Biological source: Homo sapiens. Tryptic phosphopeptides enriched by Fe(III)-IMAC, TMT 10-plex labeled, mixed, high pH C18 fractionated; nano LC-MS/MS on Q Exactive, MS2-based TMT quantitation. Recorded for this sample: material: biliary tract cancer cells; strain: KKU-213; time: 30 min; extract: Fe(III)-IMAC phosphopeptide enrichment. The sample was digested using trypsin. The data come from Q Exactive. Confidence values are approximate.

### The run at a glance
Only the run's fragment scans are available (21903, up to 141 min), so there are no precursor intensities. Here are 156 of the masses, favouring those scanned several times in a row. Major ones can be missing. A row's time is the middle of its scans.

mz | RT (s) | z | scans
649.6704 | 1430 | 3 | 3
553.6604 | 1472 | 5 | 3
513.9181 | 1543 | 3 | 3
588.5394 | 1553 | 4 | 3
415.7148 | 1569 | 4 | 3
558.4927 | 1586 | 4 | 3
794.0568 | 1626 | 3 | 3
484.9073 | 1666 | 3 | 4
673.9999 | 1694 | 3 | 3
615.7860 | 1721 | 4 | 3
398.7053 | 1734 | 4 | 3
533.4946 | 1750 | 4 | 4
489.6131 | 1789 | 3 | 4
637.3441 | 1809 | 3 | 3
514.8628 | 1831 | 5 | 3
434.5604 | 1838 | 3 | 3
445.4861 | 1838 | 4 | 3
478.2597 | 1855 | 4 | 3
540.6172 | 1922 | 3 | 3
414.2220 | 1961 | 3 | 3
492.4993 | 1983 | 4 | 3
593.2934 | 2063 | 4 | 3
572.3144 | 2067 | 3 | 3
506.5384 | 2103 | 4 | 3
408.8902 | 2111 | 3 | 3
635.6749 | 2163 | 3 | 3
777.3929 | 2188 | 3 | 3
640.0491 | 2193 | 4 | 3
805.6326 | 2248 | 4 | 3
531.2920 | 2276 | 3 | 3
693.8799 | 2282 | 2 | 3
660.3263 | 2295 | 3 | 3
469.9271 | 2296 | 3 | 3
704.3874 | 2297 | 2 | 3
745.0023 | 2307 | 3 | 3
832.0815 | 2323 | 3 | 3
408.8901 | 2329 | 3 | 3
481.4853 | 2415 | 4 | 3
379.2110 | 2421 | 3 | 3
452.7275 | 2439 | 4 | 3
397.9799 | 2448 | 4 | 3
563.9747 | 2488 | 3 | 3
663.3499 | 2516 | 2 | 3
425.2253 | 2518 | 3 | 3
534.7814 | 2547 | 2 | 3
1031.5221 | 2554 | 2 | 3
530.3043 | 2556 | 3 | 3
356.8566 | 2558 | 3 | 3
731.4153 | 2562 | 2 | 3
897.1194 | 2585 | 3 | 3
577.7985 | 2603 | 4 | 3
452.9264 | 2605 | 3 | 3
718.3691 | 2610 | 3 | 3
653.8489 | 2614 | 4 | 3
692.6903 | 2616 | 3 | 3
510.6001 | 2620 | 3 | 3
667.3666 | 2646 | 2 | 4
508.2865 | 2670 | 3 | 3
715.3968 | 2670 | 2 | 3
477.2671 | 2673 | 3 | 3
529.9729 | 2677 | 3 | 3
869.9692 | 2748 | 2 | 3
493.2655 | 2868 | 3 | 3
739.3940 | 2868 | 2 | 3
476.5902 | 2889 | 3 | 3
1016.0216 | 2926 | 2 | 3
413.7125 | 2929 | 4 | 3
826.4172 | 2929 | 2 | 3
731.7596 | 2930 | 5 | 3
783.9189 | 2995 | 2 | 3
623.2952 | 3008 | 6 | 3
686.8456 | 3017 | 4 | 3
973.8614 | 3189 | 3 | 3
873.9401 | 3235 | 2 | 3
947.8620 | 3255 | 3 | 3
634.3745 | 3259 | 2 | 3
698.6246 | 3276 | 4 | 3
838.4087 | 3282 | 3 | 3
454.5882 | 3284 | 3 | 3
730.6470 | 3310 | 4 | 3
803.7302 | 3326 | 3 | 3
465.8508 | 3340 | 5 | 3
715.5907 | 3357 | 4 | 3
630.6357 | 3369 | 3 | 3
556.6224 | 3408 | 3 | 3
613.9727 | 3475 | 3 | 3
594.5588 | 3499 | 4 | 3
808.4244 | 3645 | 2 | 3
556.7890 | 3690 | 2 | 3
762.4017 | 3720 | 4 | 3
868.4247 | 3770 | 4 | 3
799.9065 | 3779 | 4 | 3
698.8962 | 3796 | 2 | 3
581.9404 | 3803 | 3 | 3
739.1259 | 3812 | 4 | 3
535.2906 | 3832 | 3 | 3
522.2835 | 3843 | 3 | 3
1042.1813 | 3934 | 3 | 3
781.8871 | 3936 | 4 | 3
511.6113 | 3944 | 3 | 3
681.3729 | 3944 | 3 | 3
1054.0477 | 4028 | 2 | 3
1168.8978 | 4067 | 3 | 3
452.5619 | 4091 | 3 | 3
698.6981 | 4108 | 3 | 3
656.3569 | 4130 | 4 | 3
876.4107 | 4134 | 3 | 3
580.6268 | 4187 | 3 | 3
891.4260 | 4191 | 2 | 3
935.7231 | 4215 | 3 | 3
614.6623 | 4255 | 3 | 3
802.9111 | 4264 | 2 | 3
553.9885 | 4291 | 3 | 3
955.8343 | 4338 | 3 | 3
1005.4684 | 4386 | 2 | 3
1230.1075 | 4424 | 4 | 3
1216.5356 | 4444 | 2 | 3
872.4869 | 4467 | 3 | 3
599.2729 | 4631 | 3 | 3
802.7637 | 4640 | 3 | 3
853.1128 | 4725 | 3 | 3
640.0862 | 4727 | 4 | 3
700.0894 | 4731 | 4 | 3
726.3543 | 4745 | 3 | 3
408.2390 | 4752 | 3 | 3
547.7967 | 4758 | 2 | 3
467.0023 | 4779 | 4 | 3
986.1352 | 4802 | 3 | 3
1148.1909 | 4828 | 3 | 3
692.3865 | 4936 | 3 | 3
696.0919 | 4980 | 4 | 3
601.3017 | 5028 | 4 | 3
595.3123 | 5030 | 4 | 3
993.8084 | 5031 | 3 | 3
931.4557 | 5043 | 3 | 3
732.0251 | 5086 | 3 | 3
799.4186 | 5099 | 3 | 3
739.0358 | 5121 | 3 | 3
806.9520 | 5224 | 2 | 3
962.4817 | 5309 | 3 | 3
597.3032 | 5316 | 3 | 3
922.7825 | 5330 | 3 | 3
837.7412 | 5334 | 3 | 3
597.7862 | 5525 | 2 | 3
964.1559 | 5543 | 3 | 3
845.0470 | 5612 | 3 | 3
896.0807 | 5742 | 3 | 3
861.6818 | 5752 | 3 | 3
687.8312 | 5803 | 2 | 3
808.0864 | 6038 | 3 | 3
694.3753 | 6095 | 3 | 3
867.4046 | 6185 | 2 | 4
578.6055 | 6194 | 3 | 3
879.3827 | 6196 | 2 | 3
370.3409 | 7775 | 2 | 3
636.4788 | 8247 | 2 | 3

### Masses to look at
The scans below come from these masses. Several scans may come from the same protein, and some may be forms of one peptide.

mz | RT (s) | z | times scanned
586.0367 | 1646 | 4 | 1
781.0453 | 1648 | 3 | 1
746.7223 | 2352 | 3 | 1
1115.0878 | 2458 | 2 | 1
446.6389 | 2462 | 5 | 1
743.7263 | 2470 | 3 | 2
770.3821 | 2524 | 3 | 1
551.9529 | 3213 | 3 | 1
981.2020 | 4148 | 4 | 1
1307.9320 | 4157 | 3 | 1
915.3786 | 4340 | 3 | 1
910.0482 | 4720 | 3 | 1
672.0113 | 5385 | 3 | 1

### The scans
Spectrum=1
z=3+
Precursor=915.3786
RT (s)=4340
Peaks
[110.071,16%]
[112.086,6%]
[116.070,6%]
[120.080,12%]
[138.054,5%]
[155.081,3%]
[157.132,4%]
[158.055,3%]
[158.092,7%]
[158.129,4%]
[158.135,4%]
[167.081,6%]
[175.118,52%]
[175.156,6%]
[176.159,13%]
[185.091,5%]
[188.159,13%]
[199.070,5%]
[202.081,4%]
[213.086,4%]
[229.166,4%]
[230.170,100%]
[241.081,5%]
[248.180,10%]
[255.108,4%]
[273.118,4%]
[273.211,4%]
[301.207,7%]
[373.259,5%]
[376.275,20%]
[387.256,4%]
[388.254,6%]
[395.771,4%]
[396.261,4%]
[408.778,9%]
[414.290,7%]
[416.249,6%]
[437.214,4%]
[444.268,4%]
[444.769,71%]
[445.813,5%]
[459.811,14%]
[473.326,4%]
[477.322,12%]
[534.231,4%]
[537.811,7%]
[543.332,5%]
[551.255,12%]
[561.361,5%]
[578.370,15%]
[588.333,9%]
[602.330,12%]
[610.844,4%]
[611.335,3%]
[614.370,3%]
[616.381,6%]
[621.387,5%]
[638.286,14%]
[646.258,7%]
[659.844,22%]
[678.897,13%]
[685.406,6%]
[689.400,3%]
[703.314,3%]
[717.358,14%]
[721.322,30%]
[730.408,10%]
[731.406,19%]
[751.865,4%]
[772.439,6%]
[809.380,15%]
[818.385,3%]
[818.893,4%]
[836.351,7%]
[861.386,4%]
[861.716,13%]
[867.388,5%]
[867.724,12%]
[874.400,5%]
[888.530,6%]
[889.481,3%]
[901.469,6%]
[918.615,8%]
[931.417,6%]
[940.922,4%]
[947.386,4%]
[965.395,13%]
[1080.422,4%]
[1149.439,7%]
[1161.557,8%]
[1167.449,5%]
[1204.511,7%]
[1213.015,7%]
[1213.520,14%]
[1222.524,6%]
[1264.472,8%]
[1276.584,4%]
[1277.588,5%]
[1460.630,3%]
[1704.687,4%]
Peak annotations: 112.086 immonium R-NH3; 120.080 immonium F; 158.092 y1-NH3; 175.118 y1; 230.170 whole tag; 273.118 y2-NH3; 387.256 b2²⁺; 388.254 a1; 416.249 b1; 437.214 y3; 444.769 b3²⁺; 534.231 y4-NH3; 537.811 b4²⁺; 551.255 y4; 602.330 b5²⁺; 638.286 y5; 659.844 b6²⁺; 717.358 b7²⁺; 721.322 y6-CH4SO; 751.865 b8-H3PO4²⁺; 809.380 b9-H3PO4²⁺; 836.351 y7-CH4SO; 888.530 b3; 931.417 b11-H3PO4²⁺; 965.395 y8-CH4SO; 1080.422 y9-CH4SO
Interpretation: [TMT6plex]-WK[TMT6plex]DWEDDS[Phospho]DEDM[Oxidation]SNFDR - 0.99

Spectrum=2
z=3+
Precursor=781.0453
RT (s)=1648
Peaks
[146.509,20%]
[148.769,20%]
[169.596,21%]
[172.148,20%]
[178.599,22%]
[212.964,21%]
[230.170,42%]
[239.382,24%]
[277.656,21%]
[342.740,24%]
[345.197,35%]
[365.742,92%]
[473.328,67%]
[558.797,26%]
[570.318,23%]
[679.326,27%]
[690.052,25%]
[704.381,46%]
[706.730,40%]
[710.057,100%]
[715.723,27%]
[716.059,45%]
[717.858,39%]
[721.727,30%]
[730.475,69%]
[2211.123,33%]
Peak annotations: 230.170 whole tag; 345.197 b1; 365.742 y4²⁺; 473.328 y2; 570.318 b3-H3PO4; 730.475 y4
Interpretation: [TMT6plex]-DRS[Phospho]PHRSSPS[Phospho]DTRPK[TMT6plex] - 0.30 / [TMT6plex]-DRS[Phospho]PHRS[Phospho]SPSDTRPK[TMT6plex] - 0.30 / [TMT6plex]-DRS[Phospho]PHRSS[Phospho]PSDTRPK[TMT6plex] - 0.15 / [TMT6plex]-DRSPHRSS[Phospho]PS[Phospho]DTRPK[TMT6plex] - 0.05 / something else - 0.20

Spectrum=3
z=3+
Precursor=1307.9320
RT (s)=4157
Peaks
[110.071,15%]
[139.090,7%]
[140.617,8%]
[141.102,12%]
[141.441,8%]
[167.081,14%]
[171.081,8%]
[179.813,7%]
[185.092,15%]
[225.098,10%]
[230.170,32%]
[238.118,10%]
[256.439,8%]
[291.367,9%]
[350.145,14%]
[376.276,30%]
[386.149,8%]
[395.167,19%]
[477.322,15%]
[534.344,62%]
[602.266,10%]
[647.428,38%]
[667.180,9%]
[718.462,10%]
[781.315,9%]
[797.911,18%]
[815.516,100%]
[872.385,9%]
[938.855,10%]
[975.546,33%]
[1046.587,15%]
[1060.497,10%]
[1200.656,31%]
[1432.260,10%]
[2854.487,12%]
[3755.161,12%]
Peak annotations: 110.071 immonium H; 167.081 int. PS-H2O; 185.092 int. PS; 225.098 int. SH; 230.170 whole tag; 376.276 y1; 386.149 int. PGAC[Carbamidomethyl]; 477.322 y2; 534.344 y3; 647.428 y4; 718.462 y5; 797.911 y16-H3PO4²⁺; 815.516 y6; 975.546 y7; 1046.587 y8; 1200.656 y10
Interpretation: [Acetyl]-AEPSAATQSHSISSSSFGAEPSAPGGGGS[Phospho]PGAC[Carbamidomethyl]PALGTK[TMT6plex] - 0.85 / something else - 0.15

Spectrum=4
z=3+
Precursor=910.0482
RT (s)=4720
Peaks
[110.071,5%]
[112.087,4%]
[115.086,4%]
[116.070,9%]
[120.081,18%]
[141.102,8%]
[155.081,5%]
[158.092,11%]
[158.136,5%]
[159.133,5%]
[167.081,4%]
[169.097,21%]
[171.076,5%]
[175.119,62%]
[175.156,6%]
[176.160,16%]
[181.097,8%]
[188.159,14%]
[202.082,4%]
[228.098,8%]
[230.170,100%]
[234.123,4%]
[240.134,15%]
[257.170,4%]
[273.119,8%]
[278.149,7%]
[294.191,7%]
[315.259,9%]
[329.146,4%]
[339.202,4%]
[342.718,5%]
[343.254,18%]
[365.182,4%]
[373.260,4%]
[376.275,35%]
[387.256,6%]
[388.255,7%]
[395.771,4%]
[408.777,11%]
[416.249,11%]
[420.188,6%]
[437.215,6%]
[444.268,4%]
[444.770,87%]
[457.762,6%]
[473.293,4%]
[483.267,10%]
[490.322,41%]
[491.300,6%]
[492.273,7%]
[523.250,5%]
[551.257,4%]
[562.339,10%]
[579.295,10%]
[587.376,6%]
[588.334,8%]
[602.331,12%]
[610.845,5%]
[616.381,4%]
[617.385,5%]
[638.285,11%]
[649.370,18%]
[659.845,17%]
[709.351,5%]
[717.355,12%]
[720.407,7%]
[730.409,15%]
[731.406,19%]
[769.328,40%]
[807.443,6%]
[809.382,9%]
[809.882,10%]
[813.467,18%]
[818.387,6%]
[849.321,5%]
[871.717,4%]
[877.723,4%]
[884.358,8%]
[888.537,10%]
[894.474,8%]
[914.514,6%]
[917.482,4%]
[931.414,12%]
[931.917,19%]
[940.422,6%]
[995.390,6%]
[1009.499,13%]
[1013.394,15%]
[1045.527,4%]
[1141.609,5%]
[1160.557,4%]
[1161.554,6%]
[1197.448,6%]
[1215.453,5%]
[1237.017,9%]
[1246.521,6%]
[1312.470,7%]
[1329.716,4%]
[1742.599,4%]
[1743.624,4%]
Against scan 1, the neutral mass is about 15.99 Da lighter. Shared peaks include that scan's b3²⁺, b5²⁺, b6²⁺, b7²⁺, y1, y3, y4 and y5.
Peak annotations: 112.087 immonium R-NH3; 120.081 immonium F; 158.092 y1-NH3; 175.119 y1; 230.170 whole tag; 273.119 y2-NH3; 387.256 b2²⁺; 388.255 a1; 416.249 b1; 420.188 y3-NH3; 437.215 y3; 444.770 b3²⁺; 551.257 y4; 602.331 b5²⁺; 638.285 y5; 659.845 b6²⁺; 717.355 b7²⁺; 769.328 y6; 809.382 b9-H3PO4²⁺; 809.882 b9-H3PO4²⁺ 13C; 884.358 y7; 888.537 b3; 931.414 b11-H3PO4²⁺; 931.917 b11-H3PO4²⁺ 13C; 995.390 y8-H2O; 1013.394 y8; 1197.448 y10-H3PO4; 1312.470 y11-H3PO4
Interpretation: [TMT6plex]-WK[TMT6plex]DWEDDS[Phospho]DEDMSNFDR - 0.99

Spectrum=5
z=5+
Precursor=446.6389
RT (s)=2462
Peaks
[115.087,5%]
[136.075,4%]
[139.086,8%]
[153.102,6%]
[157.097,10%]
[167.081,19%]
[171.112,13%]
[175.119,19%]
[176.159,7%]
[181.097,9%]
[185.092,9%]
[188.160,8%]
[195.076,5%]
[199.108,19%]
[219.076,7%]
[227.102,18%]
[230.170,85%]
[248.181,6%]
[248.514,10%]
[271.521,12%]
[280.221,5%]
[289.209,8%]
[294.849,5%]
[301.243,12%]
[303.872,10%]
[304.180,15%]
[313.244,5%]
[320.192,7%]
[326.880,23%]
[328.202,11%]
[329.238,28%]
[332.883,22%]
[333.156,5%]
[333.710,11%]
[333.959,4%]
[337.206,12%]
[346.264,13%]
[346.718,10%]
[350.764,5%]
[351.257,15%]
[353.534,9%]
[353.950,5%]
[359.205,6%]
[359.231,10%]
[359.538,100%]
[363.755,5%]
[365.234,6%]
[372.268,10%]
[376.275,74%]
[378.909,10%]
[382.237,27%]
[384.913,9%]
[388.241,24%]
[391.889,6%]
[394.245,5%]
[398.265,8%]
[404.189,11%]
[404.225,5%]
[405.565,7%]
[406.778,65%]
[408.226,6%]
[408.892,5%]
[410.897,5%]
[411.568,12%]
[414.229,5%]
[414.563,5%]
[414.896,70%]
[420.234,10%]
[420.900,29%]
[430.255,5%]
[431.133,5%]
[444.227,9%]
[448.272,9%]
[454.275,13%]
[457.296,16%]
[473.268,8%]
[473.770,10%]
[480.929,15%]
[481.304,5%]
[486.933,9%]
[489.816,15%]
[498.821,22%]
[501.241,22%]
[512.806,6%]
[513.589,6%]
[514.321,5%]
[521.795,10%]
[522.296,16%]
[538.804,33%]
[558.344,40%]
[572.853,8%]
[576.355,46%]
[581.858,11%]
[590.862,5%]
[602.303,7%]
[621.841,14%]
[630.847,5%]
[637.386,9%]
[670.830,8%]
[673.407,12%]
Peak annotations: 230.170 whole tag; 248.514 b2³⁺; 304.180 b3³⁺; 328.202 y4-H2O²⁺; 337.206 y4²⁺; 363.755 b2-NH3²⁺; 372.268 b2²⁺; 376.275 y1; 406.778 b3-H3PO4²⁺; 538.804 b5-H3PO4²⁺; 558.344 y3-H2O; 576.355 y3; 630.847 b7-H3PO4²⁺; 670.830 b7-H2O²⁺; 673.407 y4
Interpretation: [TMT6plex]-K[TMT6plex]RS[Phospho]PS[Phospho]PSPTPEAK[TMT6plex] - 0.60 / [TMT6plex]-K[TMT6plex]RS[Phospho]PSPS[Phospho]PTPEAK[TMT6plex] - 0.25 / [TMT6plex]-K[TMT6plex]RS[Phospho]PSPSPT[Phospho]PEAK[TMT6plex] - 0.10

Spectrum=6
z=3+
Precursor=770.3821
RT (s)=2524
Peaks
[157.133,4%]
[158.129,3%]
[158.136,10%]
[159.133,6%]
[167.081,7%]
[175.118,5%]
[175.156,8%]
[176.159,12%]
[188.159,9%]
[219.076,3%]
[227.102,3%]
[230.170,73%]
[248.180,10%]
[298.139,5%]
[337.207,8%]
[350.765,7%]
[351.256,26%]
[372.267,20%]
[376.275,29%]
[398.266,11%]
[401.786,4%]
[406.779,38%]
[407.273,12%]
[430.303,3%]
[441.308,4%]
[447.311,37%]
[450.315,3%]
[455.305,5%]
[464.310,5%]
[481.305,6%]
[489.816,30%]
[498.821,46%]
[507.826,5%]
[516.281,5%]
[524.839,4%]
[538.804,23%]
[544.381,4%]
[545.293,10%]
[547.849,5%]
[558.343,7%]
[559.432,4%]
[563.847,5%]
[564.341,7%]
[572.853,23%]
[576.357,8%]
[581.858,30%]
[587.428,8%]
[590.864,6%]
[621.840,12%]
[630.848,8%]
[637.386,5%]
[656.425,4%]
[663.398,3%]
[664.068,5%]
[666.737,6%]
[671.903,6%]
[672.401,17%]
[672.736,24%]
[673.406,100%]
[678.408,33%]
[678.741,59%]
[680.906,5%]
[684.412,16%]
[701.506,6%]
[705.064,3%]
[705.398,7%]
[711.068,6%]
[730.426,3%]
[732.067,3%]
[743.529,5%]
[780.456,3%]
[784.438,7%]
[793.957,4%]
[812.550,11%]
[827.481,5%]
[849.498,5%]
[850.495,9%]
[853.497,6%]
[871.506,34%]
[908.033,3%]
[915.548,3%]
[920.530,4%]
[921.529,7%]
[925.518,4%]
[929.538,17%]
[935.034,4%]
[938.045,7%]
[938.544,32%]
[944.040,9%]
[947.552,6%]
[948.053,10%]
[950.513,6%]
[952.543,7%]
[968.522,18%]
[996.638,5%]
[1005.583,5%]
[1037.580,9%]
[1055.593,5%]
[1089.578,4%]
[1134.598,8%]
Peak annotations: 230.170 whole tag; 298.139 int. PEA; 337.207 y4²⁺; 372.267 b2²⁺; 376.275 y1; 406.779 b3-H3PO4²⁺; 447.311 y2; 455.305 b4-H3PO4²⁺; 538.804 b5-H3PO4²⁺; 558.343 y3-H2O; 559.432 a1; 576.357 y3; 587.428 b1; 673.406 y4; 743.529 b2; 812.550 b3-H3PO4; 853.497 y6-H2O; 871.506 y6; 1037.580 y8-H3PO4
Interpretation: [TMT6plex]-K[TMT6plex]RS[Phospho]PS[Phospho]PS[Phospho]PTPEAK[TMT6plex] - 0.85 / [TMT6plex]-K[TMT6plex]RS[Phospho]PS[Phospho]PSPT[Phospho]PEAK[TMT6plex] - 0.10

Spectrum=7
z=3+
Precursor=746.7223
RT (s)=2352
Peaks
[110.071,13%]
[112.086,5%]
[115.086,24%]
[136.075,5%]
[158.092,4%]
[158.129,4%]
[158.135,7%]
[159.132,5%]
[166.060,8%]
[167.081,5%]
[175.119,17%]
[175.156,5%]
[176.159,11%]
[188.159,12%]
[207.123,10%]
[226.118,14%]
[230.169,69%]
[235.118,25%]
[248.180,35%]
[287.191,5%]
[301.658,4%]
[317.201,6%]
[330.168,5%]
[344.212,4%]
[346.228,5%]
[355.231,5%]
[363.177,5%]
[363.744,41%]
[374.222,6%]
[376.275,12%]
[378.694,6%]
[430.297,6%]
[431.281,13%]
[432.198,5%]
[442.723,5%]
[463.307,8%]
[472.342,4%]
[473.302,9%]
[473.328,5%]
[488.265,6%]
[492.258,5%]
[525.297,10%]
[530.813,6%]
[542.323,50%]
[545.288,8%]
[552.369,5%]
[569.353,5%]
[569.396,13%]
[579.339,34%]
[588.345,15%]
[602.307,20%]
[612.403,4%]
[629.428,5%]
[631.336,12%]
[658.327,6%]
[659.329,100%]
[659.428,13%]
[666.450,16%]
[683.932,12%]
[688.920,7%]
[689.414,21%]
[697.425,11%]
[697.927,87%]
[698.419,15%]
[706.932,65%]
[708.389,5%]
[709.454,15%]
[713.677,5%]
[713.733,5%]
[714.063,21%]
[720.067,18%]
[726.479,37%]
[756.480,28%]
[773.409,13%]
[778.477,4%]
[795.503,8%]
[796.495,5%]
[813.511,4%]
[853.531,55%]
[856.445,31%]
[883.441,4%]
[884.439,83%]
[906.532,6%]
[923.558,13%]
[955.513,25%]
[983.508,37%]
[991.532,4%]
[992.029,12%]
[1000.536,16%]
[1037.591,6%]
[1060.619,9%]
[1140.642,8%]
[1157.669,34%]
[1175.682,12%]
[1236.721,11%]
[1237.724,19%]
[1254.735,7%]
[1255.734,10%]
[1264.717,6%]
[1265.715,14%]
Peak annotations: 110.071 immonium H; 112.086 immonium R-NH3; 158.092 y1-NH3; 175.119 y1; 230.169 whole tag; 287.191 b1; 346.228 a2; 355.231 y4-NH3²⁺; 363.177 int. PHQ; 363.744 y4²⁺; 374.222 b2; 488.265 b4; 530.813 y7-H3PO4²⁺; 545.288 b5; 552.369 int. PPK[TMT6plex]; 579.339 y8-H3PO4²⁺; 602.307 b6; 612.403 y3-NH3; 629.428 y3; 631.336 a7; 659.329 b7; 709.454 y4-NH3; 714.063 parent-H3PO4³⁺; 726.479 y4; 795.503 y5-H3PO4; 856.445 a9; 884.439 b9; 923.558 y6-H3PO4; 955.513 a10; 983.508 b10; 1060.619 y7-H3PO4; 1157.669 y8-H3PO4
Interpretation: [TMT6plex]-GSGGGGGPQVPHQS[Phospho]PPK[TMT6plex]R - 0.99

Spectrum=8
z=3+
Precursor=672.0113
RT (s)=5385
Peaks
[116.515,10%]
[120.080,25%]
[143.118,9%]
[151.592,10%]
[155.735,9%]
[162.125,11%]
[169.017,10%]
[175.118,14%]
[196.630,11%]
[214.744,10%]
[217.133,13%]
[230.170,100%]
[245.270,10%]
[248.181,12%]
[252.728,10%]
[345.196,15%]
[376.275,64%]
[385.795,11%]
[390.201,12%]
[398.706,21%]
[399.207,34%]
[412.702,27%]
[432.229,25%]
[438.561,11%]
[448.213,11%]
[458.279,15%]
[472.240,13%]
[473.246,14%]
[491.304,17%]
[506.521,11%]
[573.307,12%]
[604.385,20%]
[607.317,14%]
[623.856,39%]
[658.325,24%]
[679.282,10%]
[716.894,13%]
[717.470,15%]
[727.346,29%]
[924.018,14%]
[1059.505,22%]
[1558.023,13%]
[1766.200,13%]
Peak annotations: 120.080 immonium F; 230.170 whole tag; 345.196 b1; 376.275 y1; 432.229 b2; 491.304 y2; 604.385 y3; 658.325 b4; 717.470 y4; 727.346 b5-H3PO4
Interpretation: [TMT6plex]-DSPES[Phospho]PFEVIIDK[TMT6plex] - 0.99

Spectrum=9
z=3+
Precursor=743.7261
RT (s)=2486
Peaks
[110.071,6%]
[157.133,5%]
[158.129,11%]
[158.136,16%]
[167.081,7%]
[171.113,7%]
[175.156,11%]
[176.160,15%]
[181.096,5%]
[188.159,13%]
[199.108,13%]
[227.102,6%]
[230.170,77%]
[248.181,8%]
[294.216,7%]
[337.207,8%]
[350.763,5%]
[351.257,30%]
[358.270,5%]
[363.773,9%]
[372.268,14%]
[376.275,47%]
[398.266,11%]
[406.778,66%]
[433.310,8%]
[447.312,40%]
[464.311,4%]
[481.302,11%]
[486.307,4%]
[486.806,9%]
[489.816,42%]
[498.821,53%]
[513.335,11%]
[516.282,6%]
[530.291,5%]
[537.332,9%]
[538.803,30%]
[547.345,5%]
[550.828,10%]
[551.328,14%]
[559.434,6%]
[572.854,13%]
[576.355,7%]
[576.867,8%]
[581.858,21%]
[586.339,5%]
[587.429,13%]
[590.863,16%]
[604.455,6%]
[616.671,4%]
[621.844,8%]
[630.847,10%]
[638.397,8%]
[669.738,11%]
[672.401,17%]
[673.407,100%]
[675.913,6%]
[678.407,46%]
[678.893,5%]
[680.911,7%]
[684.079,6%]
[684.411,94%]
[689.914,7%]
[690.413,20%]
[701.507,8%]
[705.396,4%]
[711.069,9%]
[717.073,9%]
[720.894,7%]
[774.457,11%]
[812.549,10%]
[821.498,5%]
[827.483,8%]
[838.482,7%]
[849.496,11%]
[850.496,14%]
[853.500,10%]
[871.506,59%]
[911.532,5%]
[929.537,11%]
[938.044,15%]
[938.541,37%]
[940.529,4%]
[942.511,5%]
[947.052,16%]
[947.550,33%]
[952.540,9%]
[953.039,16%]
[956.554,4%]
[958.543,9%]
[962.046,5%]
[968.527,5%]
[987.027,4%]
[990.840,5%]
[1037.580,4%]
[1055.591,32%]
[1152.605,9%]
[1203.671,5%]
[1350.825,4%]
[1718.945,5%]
Compared with scan 6, this peptide measures about 79.97 Da lighter. The peaks in common include that scan's b1, b2²⁺, y1, y2, y3, y4, y4²⁺ and y6.
Peak annotations: 230.170 whole tag; 294.216 b1²⁺; 337.207 y4²⁺; 372.268 b2²⁺; 376.275 y1; 406.778 b3-H3PO4²⁺; 447.312 y2; 538.803 b5-H3PO4²⁺; 559.434 a1; 576.355 y3; 587.429 b1; 630.847 b7-H3PO4²⁺; 673.407 y4; 711.069 parent-H3PO4³⁺; 774.457 y5; 812.549 b3-H3PO4; 853.500 y6-H2O; 871.506 y6; 940.529 y7-H2O; 958.543 y7; 1037.580 y8-H2O; 1055.591 y8
Interpretation: [TMT6plex]-K[TMT6plex]RS[Phospho]PS[Phospho]PSPTPEAK[TMT6plex] - 0.90 / [TMT6plex]-K[TMT6plex]RS[Phospho]PSPS[Phospho]PTPEAK[TMT6plex] - 0.05

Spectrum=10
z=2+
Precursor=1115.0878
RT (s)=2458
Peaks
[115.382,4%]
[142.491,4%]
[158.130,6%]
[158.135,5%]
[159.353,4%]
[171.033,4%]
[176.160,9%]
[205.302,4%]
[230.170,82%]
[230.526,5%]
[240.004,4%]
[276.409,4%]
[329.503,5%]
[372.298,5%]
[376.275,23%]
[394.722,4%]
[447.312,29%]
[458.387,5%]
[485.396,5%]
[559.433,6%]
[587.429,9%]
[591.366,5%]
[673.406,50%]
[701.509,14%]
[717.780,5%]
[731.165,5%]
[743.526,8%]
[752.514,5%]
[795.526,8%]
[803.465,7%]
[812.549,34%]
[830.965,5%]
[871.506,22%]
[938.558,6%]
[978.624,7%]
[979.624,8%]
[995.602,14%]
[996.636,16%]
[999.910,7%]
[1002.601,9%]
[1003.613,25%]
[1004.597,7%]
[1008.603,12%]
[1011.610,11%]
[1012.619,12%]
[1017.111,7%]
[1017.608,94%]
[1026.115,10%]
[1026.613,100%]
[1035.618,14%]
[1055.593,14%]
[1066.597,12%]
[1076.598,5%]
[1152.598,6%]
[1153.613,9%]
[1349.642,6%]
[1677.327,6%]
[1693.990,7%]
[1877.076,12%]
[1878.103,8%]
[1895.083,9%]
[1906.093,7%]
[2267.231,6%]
Same neutral mass as scan 9, at another charge and at about the same time. Recurring here: that scan's b1, y1, y2, y4, y6 and y8.
Peak annotations: 230.170 whole tag; 376.275 y1; 447.312 y2; 559.433 a1; 587.429 b1; 673.406 y4; 743.526 b2; 812.549 b3-H3PO4; 871.506 y6; 1055.593 y8; 1076.598 b5-H3PO4
Interpretation: [TMT6plex]-K[TMT6plex]RS[Phospho]PS[Phospho]PSPTPEAK[TMT6plex] - 0.95

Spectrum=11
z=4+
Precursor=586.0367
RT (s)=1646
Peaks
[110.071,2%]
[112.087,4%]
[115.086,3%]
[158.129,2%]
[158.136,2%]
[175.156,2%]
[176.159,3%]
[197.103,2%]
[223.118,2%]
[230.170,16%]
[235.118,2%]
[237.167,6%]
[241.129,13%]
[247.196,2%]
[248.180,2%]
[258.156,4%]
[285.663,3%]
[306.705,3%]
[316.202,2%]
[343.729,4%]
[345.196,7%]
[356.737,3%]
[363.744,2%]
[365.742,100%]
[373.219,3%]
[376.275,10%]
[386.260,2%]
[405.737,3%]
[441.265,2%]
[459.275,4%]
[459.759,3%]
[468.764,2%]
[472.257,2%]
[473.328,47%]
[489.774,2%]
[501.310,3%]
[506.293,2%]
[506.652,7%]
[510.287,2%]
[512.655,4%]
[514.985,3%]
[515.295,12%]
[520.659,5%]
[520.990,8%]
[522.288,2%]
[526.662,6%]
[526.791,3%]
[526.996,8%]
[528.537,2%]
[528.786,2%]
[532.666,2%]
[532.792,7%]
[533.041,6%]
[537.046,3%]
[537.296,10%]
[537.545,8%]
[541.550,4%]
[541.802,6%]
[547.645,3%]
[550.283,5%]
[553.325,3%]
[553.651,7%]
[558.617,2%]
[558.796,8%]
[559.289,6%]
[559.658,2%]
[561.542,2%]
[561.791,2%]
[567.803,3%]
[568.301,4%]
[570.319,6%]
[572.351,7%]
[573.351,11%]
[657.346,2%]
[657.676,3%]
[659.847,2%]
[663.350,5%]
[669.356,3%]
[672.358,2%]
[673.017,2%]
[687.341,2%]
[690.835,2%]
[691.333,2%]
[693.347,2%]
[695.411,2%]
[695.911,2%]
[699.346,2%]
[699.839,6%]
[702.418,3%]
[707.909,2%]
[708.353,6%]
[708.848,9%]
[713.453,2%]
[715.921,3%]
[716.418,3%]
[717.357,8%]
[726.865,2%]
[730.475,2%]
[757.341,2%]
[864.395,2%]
Peak annotations: 110.071 immonium H; 112.087 immonium R-NH3; 230.170 whole tag; 235.118 int. PH; 237.167 y2²⁺; 258.156 int. TR; 285.663 b3-H3PO4²⁺; 306.705 y3-NH3²⁺; 345.196 b1; 356.737 y4-H2O²⁺; 365.742 y4²⁺; 376.275 y1; 473.328 y2; 506.293 y7-H2O²⁺; 515.295 y7²⁺; 558.617 y12³⁺; 561.542 parent-H3PO4⁴⁺; 561.791 parent-H3PO4⁴⁺ 13C; 570.319 b3-H3PO4; 713.453 y4-NH3; 730.475 y4; 757.341 b11-H3PO4²⁺
Interpretation: [TMT6plex]-DRS[Phospho]PHRSS[Phospho]PSDTRPK[TMT6plex] - 0.45 / [TMT6plex]-DRS[Phospho]PHRSSPS[Phospho]DTRPK[TMT6plex] - 0.15 / [TMT6plex]-DRS[Phospho]PHRS[Phospho]SPSDTRPK[TMT6plex] - 0.10 / [TMT6plex]-DRSPHRSS[Phospho]PS[Phospho]DTRPK[TMT6plex] - 0.10 / something else - 0.20

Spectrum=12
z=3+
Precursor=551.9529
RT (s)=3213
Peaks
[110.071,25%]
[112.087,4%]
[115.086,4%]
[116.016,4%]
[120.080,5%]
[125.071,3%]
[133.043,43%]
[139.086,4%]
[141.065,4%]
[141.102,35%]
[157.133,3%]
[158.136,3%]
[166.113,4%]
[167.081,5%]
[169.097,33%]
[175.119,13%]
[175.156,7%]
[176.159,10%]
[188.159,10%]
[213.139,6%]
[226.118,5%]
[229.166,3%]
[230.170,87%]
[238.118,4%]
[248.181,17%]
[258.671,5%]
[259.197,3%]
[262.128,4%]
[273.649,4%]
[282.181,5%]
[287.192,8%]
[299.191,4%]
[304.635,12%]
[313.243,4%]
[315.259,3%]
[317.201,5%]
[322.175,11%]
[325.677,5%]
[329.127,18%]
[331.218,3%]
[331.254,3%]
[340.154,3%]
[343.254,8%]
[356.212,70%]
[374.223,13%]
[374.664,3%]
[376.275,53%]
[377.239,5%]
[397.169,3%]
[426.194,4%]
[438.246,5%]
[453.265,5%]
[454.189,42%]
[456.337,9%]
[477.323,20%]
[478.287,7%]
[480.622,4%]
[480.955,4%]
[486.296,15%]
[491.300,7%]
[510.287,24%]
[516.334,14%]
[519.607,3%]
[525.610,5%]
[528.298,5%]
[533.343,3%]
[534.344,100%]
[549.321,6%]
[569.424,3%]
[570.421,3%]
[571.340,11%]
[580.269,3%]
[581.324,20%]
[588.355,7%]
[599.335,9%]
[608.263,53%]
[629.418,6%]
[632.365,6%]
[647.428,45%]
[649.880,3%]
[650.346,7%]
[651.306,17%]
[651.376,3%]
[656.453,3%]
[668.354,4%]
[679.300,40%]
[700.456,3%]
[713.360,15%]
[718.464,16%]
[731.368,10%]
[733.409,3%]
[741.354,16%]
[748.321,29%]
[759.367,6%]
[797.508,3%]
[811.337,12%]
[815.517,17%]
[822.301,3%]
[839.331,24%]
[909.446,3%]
Against scan 3, this peptide measures about 2267.94 Da lighter. Recurring here: scan 3's y1, y2, y3, y4, y5 and y6.
Peak annotations: 133.043 immonium C(cam); 141.102 int. PA-CO; 169.097 int. PA; 226.118 int. PGA; 230.170 whole tag; 258.671 y3-H2O²⁺; 259.197 a1; 282.181 int. PAL; 287.192 b1; 329.127 int. AC[Carbamidomethyl]P; 356.212 b2-H3PO4; 376.275 y1; 426.194 a2; 453.265 b3-H3PO4; 454.189 b2; 477.323 y2; 510.287 b4-H3PO4; 516.334 y3-H2O; 534.344 y3; 580.269 a4; 581.324 b5-H3PO4; 608.263 b4; 629.418 y4-H2O; 647.428 y4; 651.306 a5; 679.300 b5; 700.456 y5-H2O; 718.464 y5; 741.354 b6-H3PO4; 797.508 y6-H2O; 811.337 a6; 815.517 y6; 839.331 b6; 909.446 b8-H3PO4
Interpretation: [TMT6plex]-GS[Phospho]PGAC[Carbamidomethyl]PALGTK[TMT6plex] - 0.99

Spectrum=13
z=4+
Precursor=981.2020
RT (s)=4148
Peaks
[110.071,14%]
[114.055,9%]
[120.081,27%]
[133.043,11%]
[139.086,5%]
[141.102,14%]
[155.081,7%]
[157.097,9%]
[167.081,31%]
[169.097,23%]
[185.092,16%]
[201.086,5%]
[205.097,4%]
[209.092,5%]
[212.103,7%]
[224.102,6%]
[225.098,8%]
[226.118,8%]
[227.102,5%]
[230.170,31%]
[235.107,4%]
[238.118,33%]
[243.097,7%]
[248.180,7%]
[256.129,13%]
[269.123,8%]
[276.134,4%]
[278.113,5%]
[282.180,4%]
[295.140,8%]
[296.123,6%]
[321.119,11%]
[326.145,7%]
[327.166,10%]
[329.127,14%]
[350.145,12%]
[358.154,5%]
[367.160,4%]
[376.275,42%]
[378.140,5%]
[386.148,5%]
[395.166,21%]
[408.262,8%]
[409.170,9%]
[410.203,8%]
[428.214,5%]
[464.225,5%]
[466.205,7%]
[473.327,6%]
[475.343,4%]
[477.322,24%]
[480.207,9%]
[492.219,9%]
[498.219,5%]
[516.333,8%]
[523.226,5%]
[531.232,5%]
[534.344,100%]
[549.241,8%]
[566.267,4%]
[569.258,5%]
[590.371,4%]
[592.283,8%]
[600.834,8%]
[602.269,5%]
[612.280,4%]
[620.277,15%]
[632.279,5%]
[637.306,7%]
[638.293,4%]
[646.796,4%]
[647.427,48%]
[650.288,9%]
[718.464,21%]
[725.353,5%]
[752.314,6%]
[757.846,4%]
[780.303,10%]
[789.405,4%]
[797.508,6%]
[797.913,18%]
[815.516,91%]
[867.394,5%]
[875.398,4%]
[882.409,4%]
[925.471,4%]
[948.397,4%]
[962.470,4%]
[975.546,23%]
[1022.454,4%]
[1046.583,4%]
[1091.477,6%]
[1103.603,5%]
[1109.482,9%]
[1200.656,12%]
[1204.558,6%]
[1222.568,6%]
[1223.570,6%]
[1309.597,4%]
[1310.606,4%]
The same neutral mass as scan 3, in a different charge state and at about the same time. The peaks in common include scan 3's y2, y3, y4, y5, y6, y7, y8 and y10.
Peak annotations: 110.071 immonium H; 114.055 b1; 120.081 immonium F; 133.043 immonium C(cam); 141.102 int. AP-CO; 155.081 int. PG; 157.097 int. PS-CO; 167.081 int. PS-H2O; 169.097 int. AP; 185.092 int. PS; 201.086 int. AE; 205.097 int. FG; 209.092 int. EP-H2O; 212.103 int. PGG; 225.098 int. SH; 226.118 int. APG; 227.102 int. EP; 230.170 whole tag; 235.107 int. SF; 238.118 int. PSA-H2O; 243.097 b2; 256.129 int. PSA; 269.123 int. PGGG; 276.134 int. FGA; 282.180 int. PAL; 326.145 int. PGGGG; 327.166 int. PSAA; 329.127 int. AC[Carbamidomethyl]P; 376.275 y1; 386.148 int. PGAC[Carbamidomethyl]; 408.262 y6²⁺; 409.170 b4-H2O; 410.203 int. PSAPG; 428.214 int. PSAAT; 477.322 y2; 480.207 b5-H2O; 498.219 b5; 516.333 y3-H2O; 534.344 y3; 569.258 b6; 600.834 y10²⁺; 647.427 y4; 718.464 y5; 797.508 y6-H2O; 797.913 y16-H3PO4²⁺; 815.516 y6; 925.471 y19-H3PO4²⁺; 975.546 y7; 1022.454 b10; 1046.583 y8; 1091.477 b11-H2O; 1103.603 y9; 1109.482 b11; 1200.656 y10; 1204.558 b12-H2O; 1222.568 b12; 1223.570 b12 13C; 1309.597 b13; 1310.606 b13 13C
Interpretation: [Acetyl]-AEPSAATQSHSISSSSFGAEPSAPGGGGS[Phospho]PGAC[Carbamidomethyl]PALGTK[TMT6plex] - 0.90

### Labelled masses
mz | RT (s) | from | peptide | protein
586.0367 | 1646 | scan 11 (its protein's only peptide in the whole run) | [TMT6plex]-DRS[Phospho]PHRSS[Phospho]PSDTRPK[TMT6plex] (site uncertain) | PHF6 (rests on one peptide)
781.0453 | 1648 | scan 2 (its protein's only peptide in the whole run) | [TMT6plex]-DRS[Phospho]PHRSSPS[Phospho]DTRPK[TMT6plex] (only a guess) | PHF6, if the peptide is right (rests on one peptide)
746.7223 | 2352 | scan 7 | [TMT6plex]-GSGGGGGPQVPHQS[Phospho]PPK[TMT6plex]R | FAM53C
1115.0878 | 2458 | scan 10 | [TMT6plex]-K[TMT6plex]RS[Phospho]PS[Phospho]PSPTPEAK[TMT6plex] | SMARCC2
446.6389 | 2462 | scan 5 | [TMT6plex]-K[TMT6plex]RS[Phospho]PS[Phospho]PSPTPEAK[TMT6plex] (site uncertain) | SMARCC2
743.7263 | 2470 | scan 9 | [TMT6plex]-K[TMT6plex]RS[Phospho]PS[Phospho]PSPTPEAK[TMT6plex] (site uncertain) | SMARCC2
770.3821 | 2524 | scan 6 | [TMT6plex]-K[TMT6plex]RS[Phospho]PS[Phospho]PS[Phospho]PTPEAK[TMT6plex] (site uncertain) | SMARCC2
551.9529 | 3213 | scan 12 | [TMT6plex]-GS[Phospho]PGAC[Carbamidomethyl]PALGTK[TMT6plex] | RTN3
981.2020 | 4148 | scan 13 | [Acetyl]-AEPSAATQSHSISSSSFGAEPSAPGGGGS[Phospho]PGAC[Carbamidomethyl]PALGTK[TMT6plex] | RTN3
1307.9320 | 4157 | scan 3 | [Acetyl]-AEPSAATQSHSISSSSFGAEPSAPGGGGS[Phospho]PGAC[Carbamidomethyl]PALGTK[TMT6plex] | RTN3
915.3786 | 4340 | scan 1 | [TMT6plex]-WK[TMT6plex]DWEDDS[Phospho]DEDM[Oxidation]SNFDR | PTGES3
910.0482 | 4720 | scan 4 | [TMT6plex]-WK[TMT6plex]DWEDDS[Phospho]DEDMSNFDR | PTGES3
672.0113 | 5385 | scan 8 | [TMT6plex]-DSPES[Phospho]PFEVIIDK[TMT6plex] | RTN3

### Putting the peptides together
- Scans 3, 8, 12 and 13: 3 peptides of Reticulon-3 (RTN3, O95197). These scans cover residues 2-40 and 242-254 of its 1032 residues.